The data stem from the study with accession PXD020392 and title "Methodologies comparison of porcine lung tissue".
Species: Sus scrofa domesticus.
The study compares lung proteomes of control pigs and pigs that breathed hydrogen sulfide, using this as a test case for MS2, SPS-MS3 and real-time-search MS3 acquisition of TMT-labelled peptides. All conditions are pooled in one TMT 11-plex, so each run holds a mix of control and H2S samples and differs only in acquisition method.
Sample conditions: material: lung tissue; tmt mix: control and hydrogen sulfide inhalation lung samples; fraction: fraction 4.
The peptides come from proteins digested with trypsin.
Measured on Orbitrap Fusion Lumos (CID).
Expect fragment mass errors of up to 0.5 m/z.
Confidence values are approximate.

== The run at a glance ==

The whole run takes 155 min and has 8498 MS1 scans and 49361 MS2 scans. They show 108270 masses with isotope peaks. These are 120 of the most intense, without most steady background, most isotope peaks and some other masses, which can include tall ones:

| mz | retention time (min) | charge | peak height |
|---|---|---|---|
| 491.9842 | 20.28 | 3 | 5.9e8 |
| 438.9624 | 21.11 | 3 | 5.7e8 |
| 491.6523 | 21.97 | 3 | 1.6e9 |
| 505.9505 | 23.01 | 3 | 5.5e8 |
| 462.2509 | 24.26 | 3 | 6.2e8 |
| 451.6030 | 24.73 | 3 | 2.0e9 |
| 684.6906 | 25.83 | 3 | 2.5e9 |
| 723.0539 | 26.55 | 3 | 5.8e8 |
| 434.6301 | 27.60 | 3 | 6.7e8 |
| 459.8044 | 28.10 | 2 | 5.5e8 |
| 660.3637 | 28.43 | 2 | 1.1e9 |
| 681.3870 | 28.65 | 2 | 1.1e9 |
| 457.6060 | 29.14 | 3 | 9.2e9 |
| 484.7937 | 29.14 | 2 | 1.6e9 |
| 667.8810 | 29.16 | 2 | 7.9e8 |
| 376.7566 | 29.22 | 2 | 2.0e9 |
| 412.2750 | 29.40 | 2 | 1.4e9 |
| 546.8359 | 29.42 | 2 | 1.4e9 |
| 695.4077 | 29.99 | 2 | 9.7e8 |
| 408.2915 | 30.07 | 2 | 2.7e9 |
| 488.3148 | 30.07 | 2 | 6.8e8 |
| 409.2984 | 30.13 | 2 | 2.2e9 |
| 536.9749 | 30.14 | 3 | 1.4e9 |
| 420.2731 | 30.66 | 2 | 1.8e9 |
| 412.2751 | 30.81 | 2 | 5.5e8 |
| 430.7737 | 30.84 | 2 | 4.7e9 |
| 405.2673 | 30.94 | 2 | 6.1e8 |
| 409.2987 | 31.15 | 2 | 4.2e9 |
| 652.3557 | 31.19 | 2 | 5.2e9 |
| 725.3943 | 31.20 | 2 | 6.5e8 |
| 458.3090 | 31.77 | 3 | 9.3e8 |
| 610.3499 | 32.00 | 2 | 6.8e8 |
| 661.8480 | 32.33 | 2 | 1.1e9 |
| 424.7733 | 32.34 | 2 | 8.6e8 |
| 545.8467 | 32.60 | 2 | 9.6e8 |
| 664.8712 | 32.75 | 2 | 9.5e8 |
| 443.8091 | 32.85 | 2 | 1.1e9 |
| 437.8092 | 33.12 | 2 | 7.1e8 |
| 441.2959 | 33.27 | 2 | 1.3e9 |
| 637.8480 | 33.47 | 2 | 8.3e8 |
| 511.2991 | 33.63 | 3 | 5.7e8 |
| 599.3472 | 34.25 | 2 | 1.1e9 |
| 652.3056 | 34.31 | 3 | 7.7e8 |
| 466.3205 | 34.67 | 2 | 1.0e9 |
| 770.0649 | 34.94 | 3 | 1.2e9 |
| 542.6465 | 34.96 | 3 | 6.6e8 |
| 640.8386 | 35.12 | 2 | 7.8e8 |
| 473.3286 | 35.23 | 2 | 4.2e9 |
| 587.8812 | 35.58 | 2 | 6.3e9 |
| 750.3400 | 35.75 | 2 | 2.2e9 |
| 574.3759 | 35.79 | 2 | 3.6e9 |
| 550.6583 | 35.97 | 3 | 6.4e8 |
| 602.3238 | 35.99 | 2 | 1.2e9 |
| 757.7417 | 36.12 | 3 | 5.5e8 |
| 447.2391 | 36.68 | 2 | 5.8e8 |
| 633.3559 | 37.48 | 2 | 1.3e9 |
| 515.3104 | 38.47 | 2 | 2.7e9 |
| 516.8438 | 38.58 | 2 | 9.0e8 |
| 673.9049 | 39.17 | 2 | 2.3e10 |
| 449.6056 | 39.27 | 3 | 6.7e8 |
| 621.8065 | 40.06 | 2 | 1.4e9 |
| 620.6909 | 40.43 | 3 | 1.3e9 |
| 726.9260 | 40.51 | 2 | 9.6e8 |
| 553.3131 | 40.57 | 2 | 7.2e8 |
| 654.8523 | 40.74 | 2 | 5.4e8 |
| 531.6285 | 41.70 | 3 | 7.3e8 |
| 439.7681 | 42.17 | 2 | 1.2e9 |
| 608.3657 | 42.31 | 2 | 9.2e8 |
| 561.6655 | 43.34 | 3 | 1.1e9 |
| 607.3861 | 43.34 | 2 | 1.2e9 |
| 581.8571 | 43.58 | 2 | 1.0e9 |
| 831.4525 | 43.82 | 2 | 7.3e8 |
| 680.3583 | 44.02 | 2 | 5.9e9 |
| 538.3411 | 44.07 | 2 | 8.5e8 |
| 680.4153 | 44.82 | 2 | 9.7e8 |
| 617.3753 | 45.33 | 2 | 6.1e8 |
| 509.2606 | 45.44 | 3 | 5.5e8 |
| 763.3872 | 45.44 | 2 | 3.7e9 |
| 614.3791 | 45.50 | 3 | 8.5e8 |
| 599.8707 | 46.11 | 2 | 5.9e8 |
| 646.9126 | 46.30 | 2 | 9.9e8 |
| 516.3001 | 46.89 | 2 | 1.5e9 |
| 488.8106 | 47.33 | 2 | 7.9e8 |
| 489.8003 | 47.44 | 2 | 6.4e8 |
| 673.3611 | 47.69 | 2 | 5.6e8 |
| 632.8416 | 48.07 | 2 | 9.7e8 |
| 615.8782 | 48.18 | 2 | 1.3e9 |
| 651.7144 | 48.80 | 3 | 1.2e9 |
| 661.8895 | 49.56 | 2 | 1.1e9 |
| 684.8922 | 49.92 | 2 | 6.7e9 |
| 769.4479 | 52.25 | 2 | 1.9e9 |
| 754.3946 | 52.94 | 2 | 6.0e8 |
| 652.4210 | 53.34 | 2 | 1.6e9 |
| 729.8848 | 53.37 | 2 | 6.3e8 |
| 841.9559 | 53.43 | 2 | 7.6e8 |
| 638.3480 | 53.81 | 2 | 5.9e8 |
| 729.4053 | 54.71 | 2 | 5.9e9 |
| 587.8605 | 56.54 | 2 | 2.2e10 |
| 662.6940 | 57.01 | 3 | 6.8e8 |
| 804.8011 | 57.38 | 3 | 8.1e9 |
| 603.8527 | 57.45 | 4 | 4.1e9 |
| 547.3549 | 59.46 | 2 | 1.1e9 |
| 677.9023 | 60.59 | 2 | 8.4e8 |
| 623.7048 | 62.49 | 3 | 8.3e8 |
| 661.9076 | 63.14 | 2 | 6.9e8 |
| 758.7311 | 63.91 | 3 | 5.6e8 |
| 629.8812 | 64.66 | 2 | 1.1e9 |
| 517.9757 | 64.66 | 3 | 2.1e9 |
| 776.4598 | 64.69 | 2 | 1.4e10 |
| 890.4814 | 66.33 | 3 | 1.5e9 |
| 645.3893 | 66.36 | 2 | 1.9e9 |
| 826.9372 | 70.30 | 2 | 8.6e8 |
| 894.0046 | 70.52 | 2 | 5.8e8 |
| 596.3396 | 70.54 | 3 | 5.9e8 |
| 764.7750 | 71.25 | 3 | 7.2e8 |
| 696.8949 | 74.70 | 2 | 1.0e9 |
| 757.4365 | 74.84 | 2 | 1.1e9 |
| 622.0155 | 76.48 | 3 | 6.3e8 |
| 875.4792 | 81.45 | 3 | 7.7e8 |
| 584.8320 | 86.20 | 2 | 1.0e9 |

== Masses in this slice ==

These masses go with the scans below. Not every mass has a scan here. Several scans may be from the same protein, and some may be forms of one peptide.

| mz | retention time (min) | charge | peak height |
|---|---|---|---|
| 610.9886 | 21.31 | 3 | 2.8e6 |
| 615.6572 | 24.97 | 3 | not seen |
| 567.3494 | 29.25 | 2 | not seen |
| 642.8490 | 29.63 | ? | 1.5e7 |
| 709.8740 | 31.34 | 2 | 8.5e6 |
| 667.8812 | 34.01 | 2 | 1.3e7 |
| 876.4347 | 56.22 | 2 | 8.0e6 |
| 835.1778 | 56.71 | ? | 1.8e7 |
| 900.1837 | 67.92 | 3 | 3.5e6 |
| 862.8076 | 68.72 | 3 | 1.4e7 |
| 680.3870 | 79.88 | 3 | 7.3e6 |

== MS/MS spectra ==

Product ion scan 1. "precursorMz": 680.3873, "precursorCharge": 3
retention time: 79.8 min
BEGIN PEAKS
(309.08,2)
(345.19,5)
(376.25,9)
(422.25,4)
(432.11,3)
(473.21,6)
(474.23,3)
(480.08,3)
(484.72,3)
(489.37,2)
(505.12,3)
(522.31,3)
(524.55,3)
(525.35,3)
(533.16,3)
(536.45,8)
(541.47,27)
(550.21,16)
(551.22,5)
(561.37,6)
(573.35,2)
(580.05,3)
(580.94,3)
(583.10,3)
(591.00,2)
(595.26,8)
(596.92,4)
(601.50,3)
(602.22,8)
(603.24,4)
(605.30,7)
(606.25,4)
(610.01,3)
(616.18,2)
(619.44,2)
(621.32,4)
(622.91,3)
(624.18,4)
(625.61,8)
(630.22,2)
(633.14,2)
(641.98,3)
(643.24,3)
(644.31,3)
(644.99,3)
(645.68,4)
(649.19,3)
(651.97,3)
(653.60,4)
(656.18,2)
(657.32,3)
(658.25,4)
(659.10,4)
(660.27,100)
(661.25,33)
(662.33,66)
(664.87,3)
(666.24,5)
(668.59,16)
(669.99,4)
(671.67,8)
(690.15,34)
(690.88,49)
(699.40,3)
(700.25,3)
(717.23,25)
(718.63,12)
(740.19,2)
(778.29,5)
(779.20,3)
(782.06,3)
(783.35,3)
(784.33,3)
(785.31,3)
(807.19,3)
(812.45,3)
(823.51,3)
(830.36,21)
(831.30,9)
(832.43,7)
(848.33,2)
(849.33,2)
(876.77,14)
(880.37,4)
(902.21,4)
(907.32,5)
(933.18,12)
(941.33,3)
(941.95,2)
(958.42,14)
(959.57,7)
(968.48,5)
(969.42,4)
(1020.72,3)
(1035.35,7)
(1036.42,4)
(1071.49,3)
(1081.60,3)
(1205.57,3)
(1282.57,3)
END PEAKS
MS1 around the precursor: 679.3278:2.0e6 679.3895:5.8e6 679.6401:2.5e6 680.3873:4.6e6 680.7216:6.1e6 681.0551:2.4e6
Best match: (tmt)-LFAVPPNLQLNEQ(deam)GLR (70%); alternatively (tmt)-LFAVPPNLQLN(deam)EQGLR (25%)
The site of the modification is ambiguous.
Protein: Collagen alpha-2(VI) chain (A0A480W6C8)
Labelled peaks under the best match:
345.19 → y3
541.47 → b8^2
561.37 → b3
660.27 → b4
661.25 → b4 13C
662.33 → b10^2
690.15 → y12^2
717.23 → y6
718.63 → b11^2
830.36 → y7
831.30 → y7 13C
876.77 → b14^2
933.18 → b15^2
958.42 → y8
959.57 → y8 13C
968.48 → b7
969.42 → b7 13C
1071.49 → y9
1081.60 → b8
1282.57 → y11

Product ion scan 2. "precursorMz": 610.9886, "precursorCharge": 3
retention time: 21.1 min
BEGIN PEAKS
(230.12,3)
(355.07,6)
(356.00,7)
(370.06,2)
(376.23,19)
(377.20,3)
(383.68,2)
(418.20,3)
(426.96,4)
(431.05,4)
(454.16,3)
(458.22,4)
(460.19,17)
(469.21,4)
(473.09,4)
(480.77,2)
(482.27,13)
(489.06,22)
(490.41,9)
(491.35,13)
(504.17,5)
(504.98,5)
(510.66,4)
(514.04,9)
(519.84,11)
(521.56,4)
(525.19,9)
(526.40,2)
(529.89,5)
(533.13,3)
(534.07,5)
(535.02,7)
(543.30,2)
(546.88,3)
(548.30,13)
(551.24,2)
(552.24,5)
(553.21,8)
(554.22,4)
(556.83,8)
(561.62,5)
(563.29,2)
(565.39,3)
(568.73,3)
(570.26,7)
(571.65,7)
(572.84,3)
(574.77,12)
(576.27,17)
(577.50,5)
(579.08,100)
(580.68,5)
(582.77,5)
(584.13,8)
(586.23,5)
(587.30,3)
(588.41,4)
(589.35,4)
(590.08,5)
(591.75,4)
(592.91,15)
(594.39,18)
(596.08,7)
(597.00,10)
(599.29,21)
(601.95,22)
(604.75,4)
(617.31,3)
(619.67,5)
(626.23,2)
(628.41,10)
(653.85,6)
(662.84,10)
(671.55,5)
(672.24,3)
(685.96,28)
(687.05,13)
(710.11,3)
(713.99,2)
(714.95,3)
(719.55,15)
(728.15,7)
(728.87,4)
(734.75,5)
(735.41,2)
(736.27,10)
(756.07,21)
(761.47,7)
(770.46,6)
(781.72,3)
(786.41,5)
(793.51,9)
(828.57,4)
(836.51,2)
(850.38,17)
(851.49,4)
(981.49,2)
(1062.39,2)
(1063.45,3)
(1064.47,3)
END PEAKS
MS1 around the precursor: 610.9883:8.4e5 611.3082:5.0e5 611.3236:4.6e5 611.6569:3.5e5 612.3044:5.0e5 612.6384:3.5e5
Best match: (tmt)-SHASPGSQGGC(cam)SLK(tmt) (99%)
Protein: Smoothelin (A0A8D0QDF3)
Labelled peaks:
376.23 → y1
377.20 → y1 13C
454.16 → b2
482.27 → b8-H2O^2
491.35 → b8^2
519.84 → b9^2
525.19 → b3
548.30 → b10^2
576.27 → y3
628.41 → b11^2
662.84 → b12-H2O^2
736.27 → y4
850.38 → y6
851.49 → y6 13C
981.49 → b8

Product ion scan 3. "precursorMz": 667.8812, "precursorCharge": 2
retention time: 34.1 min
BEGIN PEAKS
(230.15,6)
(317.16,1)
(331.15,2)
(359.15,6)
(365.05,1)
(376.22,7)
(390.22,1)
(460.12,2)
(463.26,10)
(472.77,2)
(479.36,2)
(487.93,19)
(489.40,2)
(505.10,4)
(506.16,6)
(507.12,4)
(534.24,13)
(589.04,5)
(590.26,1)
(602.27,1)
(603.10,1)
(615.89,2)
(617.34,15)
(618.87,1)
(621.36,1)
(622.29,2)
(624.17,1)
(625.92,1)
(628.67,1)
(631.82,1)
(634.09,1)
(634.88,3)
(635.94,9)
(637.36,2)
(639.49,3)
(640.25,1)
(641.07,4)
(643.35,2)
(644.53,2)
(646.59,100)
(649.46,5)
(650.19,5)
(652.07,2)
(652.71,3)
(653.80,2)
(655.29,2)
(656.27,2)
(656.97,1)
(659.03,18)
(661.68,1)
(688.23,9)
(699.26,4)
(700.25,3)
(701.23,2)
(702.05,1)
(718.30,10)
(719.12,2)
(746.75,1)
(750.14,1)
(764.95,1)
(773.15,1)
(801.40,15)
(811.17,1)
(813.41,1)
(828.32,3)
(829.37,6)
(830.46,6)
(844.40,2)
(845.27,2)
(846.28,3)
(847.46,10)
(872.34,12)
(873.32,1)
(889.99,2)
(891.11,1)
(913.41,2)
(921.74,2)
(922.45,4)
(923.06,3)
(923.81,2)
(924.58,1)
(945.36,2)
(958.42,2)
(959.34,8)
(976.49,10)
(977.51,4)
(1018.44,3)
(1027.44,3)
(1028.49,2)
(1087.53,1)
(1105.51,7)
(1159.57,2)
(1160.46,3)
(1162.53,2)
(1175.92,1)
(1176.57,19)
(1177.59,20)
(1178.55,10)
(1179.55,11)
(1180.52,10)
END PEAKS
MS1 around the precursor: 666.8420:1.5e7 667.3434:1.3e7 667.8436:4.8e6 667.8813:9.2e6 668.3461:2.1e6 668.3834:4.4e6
Best match: (tmt)-EEEALASK(tmt) (99%)
Protein: Smoothelin (A0A8D0QDF3)
Labelled peaks:
376.22 → y1
463.26 → y2
534.24 → y3
617.34 → b3
659.03 → prec-H2O^2
688.23 → b4
718.30 → y5
719.12 → y5 13C
801.40 → b5
829.37 → y6-H2O
847.46 → y6
872.34 → b6
873.32 → b6 13C
958.42 → y7-H2O
959.34 → b7
976.49 → y7
977.51 → y7 13C

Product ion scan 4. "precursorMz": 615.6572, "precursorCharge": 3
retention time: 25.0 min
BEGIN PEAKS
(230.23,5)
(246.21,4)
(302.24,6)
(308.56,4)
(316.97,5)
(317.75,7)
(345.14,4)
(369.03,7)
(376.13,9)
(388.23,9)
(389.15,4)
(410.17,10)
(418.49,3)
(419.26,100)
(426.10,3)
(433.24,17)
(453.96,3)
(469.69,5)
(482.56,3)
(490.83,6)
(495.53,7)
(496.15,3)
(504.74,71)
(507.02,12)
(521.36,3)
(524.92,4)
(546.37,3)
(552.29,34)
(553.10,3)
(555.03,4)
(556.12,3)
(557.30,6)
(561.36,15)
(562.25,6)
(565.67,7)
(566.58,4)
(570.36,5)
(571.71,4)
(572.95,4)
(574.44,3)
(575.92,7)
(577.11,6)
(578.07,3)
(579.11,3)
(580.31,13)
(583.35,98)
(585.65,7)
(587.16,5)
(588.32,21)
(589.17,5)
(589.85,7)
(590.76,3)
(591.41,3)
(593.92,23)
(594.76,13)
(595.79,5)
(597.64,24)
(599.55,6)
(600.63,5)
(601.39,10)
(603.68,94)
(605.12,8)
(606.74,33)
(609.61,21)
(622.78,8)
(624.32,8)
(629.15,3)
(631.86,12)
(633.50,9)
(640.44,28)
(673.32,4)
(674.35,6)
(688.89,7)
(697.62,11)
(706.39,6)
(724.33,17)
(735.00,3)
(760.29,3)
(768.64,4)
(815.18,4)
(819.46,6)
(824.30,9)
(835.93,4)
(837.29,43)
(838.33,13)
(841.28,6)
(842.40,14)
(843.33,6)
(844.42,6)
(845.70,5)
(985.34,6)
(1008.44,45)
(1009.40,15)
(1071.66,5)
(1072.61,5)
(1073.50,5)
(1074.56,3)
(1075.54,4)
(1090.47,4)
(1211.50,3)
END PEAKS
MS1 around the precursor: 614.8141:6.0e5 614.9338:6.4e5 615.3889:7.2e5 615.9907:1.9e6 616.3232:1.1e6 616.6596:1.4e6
Best match: (tmt)-AGPQGPP(ox)GTP(ox)GSM(ox)GK(tmt) (70%); alternatively something else (30%)
Protein: Collagen IV NC1 domain-containing protein (COL4A3, A0A8D1Y119), if the peptide is right
Labelled peaks:
376.13 → y1
419.26 → y6^2
433.24 → y2
469.69 → y7^2
504.74 → b9^2
552.29 → b10-H2O^2
561.36 → b10^2
580.31 → y3
583.35 → b4
603.68 → y10^2
609.61 → prec-H2O^3
622.78 → y11-H2O^2
624.32 → b12-H2O^2
631.86 → y11^2
633.50 → b12^2
640.44 → b5
724.33 → y5
837.29 → y6
838.33 → y6 13C
1008.44 → b9
1009.40 → b9 13C

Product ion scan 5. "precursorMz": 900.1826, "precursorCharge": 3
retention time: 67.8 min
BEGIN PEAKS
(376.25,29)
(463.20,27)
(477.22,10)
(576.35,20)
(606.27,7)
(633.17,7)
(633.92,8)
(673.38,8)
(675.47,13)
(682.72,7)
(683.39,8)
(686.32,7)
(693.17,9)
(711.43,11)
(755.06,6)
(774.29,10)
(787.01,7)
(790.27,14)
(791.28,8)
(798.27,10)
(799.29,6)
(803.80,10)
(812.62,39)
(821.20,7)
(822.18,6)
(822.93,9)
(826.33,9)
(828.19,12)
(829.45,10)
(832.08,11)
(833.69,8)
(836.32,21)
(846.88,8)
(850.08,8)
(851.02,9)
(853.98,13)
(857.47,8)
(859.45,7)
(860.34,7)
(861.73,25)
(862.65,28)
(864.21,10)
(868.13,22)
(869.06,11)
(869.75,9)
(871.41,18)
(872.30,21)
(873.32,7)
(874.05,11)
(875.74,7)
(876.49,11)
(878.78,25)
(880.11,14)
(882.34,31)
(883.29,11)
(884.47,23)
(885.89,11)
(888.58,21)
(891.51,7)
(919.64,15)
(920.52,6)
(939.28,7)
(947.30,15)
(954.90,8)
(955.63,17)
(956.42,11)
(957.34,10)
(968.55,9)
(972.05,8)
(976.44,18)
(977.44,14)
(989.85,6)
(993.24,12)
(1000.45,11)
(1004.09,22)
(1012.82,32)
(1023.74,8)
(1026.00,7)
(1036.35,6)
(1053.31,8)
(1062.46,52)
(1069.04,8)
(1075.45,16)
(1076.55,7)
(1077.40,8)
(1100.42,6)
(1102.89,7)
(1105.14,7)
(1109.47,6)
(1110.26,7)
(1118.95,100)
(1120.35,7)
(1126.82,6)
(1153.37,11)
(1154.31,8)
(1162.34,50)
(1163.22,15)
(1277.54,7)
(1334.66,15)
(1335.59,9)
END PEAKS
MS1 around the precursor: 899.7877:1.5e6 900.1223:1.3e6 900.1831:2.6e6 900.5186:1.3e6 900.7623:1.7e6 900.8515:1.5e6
Best match: K(tmt)QNVVPTVVAVGSDVDADVLSK(tmt) (95%); alternatively (tmt)-KQNVVPTVVAVGSDVDADVLSK(tmt) (5%)
The site of the modification is ambiguous.
Protein: Collagen alpha-2(VI) chain (A0A480W6C8)
Labelled peaks under the best match:
376.25 → y1
463.20 → y2
576.35 → y3
675.47 → y4
683.39 → b11^2
711.43 → b12^2
755.06 → b13^2
790.27 → y5
791.28 → y5 13C
798.27 → b5
799.29 → b5 13C
812.62 → b14^2
919.64 → b16^2
954.90 → b17^2
976.44 → y7
977.44 → y7 13C
1000.45 → y18^2
1012.82 → b18^2
1062.46 → b19^2
1075.45 → y8
1076.55 → y8 13C
1118.95 → b20^2
1162.34 → b21^2
1277.54 → y10
1334.66 → y11
1335.59 → y11 13C

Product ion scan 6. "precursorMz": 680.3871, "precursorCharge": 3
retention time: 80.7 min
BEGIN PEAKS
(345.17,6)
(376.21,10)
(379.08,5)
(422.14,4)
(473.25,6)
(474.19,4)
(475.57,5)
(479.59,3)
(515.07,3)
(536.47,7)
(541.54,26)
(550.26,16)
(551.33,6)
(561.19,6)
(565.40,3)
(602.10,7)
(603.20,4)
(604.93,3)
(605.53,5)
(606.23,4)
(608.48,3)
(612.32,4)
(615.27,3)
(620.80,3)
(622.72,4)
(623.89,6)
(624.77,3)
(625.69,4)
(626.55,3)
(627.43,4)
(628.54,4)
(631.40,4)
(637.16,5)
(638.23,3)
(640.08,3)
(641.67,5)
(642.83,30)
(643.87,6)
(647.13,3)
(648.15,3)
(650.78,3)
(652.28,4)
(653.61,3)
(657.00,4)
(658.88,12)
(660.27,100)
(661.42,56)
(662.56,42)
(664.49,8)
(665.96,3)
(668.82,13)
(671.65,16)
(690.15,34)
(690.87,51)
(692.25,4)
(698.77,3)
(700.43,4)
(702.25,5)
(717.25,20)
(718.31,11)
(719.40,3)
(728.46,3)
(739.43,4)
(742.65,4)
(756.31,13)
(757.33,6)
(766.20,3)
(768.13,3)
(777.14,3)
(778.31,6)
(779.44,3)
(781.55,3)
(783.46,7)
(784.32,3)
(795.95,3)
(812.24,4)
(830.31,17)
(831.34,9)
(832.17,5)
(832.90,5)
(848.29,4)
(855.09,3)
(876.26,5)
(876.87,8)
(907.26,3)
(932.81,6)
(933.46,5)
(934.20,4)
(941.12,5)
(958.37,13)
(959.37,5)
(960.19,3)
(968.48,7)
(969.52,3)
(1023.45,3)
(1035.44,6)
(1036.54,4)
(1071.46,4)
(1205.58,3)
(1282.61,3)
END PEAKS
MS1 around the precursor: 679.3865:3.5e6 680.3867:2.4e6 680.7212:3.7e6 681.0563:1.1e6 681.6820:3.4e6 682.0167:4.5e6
Best match: (tmt)-LFAVPPNLQLN(deam)EQGLR (60%); alternatively (tmt)-LFAVPPNLQLNEQ(deam)GLR (35%)
The site of the modification is ambiguous.
Protein: Collagen alpha-2(VI) chain (A0A480W6C8)
Labelled peaks under the best match:
345.17 → y3
473.25 → y4
479.59 → y8^2
541.54 → b8^2
561.19 → b3
660.27 → b4
661.42 → b4 13C
690.15 → y12^2
717.25 → y6
718.31 → y6 13C
830.31 → y7
831.34 → y7 13C
876.87 → b14^2
958.37 → y8
959.37 → y8 13C
968.48 → b7
969.52 → b7 13C
1071.46 → y9
1282.61 → y11

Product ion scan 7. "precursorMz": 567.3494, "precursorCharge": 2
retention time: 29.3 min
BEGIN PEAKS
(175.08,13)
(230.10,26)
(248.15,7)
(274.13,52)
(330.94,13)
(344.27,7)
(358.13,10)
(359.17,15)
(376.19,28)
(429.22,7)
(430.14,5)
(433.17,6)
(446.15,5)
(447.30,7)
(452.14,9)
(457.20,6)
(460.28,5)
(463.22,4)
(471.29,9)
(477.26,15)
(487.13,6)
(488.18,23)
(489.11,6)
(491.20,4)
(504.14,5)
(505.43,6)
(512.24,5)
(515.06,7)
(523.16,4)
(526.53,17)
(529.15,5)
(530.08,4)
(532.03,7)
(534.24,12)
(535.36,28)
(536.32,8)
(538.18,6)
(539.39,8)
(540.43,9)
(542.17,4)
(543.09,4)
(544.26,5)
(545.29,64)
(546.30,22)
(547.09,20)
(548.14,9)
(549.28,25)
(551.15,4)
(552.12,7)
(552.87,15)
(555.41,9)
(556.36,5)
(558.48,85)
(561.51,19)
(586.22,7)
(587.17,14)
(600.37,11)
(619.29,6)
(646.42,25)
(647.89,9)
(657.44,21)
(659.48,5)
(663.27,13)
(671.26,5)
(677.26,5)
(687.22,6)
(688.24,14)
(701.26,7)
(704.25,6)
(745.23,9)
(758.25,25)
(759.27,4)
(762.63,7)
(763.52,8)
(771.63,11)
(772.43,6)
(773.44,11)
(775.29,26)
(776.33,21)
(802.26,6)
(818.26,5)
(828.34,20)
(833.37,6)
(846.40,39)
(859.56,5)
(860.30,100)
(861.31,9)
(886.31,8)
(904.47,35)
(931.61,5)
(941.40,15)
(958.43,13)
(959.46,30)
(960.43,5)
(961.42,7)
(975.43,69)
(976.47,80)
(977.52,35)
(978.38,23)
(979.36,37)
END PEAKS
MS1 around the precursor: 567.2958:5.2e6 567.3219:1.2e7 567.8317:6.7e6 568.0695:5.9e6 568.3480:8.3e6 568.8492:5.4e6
Best match: (tmt)-AGEATVK(tmt) (55%); alternatively (tmt)-GALEASK(tmt) (5%); alternatively something else (40%)
Another sequence also explains some of the peaks.
Protein: SIX homeobox 5 (SIX5, A0A4X1VWH4), if the peptide is right
Labelled peaks under the best match:
358.13 → b2
359.17 → y1-NH3
376.19 → y1
457.20 → y2-H2O
487.13 → b3
558.48 → prec-H2O^2
758.25 → b6
833.37 → y6

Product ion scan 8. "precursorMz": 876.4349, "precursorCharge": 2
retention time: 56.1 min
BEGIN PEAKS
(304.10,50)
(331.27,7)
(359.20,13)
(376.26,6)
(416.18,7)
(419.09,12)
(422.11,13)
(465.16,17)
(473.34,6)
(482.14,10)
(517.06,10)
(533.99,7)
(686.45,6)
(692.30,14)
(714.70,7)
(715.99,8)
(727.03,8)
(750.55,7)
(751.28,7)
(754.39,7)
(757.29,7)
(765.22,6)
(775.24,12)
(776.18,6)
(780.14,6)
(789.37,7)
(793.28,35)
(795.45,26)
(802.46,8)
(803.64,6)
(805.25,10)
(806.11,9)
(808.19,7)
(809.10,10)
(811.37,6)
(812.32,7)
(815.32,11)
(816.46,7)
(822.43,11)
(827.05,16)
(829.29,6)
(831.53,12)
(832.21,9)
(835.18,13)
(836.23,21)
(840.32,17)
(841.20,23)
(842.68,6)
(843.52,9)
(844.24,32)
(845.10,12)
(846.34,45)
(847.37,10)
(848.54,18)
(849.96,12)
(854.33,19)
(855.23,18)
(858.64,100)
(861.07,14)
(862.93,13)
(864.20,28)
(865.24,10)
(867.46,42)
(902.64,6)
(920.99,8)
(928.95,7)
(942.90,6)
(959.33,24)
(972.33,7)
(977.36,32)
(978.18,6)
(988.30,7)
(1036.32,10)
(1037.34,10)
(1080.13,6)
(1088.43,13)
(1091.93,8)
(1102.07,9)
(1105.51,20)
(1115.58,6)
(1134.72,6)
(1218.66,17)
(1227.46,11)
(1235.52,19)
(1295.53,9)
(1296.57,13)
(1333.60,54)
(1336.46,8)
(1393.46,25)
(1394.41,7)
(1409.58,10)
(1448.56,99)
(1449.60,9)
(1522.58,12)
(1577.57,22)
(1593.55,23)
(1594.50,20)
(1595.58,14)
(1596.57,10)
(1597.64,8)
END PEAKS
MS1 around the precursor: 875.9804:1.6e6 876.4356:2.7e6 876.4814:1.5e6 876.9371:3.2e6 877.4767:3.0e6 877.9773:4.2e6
Best match: (tmt)-EGTFEAIQLDDER (99%)
Protein: Collagen alpha-2(VI) chain (A0A480W6C8)
Labelled peaks:
304.10 → y2
331.27 → a1
359.20 → b1
416.18 → b2
419.09 → y3
517.06 → b3
533.99 → y4
757.29 → y6-H2O
765.22 → a5
775.24 → y6 or b5-H2O
793.28 → b5
846.34 → b6-H2O
847.37 → b6-H2O 13C
864.20 → b6
865.24 → b6 13C
867.46 → prec-H2O^2
959.33 → y8
977.36 → b7
978.18 → b7 13C
1088.43 → y9
1105.51 → b8
1218.66 → b9
1235.52 → y10
1333.60 → b10
1336.46 → y11
1393.46 → y12
1394.41 → y12 13C
1448.56 → b11
1449.60 → b11 13C
1577.57 → b12

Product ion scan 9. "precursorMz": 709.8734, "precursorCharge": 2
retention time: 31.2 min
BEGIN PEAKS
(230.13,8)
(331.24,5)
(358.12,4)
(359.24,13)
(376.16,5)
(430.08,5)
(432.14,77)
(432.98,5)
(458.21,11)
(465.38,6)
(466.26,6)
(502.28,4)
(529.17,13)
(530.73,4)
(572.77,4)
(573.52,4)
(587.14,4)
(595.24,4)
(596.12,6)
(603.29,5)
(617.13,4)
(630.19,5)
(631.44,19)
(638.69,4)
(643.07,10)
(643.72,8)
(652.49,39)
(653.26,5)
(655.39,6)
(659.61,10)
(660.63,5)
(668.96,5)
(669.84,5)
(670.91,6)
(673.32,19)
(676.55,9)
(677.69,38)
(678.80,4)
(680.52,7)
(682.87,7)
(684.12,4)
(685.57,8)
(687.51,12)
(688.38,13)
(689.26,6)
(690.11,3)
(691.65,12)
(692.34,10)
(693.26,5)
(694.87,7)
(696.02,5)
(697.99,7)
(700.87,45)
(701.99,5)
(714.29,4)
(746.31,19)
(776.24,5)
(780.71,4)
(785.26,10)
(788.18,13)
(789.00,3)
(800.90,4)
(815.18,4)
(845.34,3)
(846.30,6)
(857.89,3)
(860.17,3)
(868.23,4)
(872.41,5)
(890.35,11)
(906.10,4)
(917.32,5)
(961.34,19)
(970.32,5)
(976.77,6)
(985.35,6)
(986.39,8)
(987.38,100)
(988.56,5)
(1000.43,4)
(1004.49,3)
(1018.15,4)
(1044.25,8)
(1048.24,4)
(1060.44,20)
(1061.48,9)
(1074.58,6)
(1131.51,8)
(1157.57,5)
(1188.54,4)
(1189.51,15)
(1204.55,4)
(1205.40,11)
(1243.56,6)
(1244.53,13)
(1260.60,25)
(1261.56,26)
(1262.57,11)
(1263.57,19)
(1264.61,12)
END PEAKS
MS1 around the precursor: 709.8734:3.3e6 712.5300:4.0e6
Best match: (tmt)-EVANAASDGLSR (99%)
Protein: Pleckstrin homology domain containing O2 (PLEKHO2, A0A8D0WER9)
Labelled peaks:
358.12 → y3-NH3
359.24 → b1
432.14 → y4
432.98 → y4 13C
458.21 → b2
529.17 → b3 or y5-H2O
700.87 → prec-H2O^2
714.29 → b5
776.24 → y8
785.26 → b6
890.35 → y9
961.34 → y10
970.32 → b8-NH3
987.38 → b8
988.56 → b8 13C
1060.44 → y11
1061.48 → y11 13C
1157.57 → b10
1244.53 → b11

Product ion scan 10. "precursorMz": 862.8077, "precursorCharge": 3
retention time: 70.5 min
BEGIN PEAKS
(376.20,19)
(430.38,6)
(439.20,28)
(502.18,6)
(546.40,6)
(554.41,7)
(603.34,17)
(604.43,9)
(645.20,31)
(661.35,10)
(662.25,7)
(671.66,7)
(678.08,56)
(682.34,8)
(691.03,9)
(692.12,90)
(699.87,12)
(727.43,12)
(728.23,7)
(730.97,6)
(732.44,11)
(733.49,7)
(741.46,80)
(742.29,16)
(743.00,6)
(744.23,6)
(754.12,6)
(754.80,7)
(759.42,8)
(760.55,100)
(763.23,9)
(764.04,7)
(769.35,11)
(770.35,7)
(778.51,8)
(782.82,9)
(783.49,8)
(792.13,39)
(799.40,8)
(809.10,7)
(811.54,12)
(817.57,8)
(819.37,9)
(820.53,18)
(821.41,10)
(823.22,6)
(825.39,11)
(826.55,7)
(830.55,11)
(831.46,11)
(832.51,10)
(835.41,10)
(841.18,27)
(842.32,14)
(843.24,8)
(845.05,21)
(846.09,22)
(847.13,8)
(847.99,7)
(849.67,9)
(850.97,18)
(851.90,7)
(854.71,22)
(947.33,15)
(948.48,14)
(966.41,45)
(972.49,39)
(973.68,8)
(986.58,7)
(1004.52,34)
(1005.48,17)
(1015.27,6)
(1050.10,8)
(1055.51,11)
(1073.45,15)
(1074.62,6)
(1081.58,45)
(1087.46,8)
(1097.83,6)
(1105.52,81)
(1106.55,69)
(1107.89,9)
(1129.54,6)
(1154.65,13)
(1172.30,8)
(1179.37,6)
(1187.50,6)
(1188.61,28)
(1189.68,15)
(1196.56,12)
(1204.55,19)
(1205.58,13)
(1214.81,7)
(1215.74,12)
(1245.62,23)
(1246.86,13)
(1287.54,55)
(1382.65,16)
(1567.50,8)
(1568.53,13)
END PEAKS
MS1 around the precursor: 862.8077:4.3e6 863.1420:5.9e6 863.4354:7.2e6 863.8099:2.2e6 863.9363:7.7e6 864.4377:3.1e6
Best match: (tmt)-VNFAVVITDGHVTGSPC(cam)GGIK(tmt) (99%)
Protein: Collagen alpha-2(VI) chain (A0A480W6C8)
Labelled peaks:
376.20 → y1
546.40 → y3
603.34 → y4
661.35 → b4
692.12 → b11^2
699.87 → y12^2
732.44 → a5 or b12-H2O^2
741.46 → b12^2
760.55 → b5
763.23 → y5
782.82 → b13-H2O^2
792.13 → b13^2
811.54 → b14-H2O^2
820.53 → b14^2
947.33 → y7
972.49 → b7
973.68 → b7 13C
1004.52 → y8
1005.48 → y8 13C
1055.51 → b8-H2O
1073.45 → b8
1074.62 → b8 13C
1087.46 → y9-H2O
1105.52 → y9
1106.55 → y9 13C
1129.54 → y20^2
1188.61 → b9
1189.68 → b9 13C
1204.55 → y10
1205.58 → y10 13C
1245.62 → b10
1382.65 → b11

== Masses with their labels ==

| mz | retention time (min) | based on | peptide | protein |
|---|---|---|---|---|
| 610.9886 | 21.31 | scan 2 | (tmt)-SHASPGSQGGC(cam)SLK(tmt) | Smoothelin (A0A8D0QDF3) |
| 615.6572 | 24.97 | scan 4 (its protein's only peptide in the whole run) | (tmt)-AGPQGPP(ox)GTP(ox)GSM(ox)GK(tmt) (uncertain) | COL4A3, if the peptide is right (rests on one peptide) |
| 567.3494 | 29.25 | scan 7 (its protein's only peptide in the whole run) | (tmt)-AGEATVK(tmt) (uncertain) | SIX5, if the peptide is right (rests on one peptide) |
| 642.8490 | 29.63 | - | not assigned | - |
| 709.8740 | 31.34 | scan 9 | (tmt)-EVANAASDGLSR | PLEKHO2 |
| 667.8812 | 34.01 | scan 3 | (tmt)-EEEALASK(tmt) | Smoothelin (A0A8D0QDF3) |
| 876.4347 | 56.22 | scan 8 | (tmt)-EGTFEAIQLDDER | Collagen alpha-2(VI) chain (A0A480W6C8) |
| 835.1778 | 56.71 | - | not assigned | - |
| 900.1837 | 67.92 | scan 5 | K(tmt)QNVVPTVVAVGSDVDADVLSK(tmt) (site uncertain) | Collagen alpha-2(VI) chain (A0A480W6C8) |
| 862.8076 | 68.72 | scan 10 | (tmt)-VNFAVVITDGHVTGSPC(cam)GGIK(tmt) | Collagen alpha-2(VI) chain (A0A480W6C8) |
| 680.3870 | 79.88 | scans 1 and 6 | (tmt)-LFAVPPNLQLNEQ(deam)GLR (site uncertain) | Collagen alpha-2(VI) chain (A0A480W6C8) |

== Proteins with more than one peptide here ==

- Scans 1, 5, 6, 8 and 10: 4 peptides of Collagen alpha-2(VI) chain (A0A480W6C8). These scans cover residues 162-182, 195-210, 676-688 and 974-995 of its 1027 residues.
- Scans 2 and 3: 2 peptides of Smoothelin (A0A8D0QDF3). These scans cover residues 45-52 and 529-542 of its 943 residues.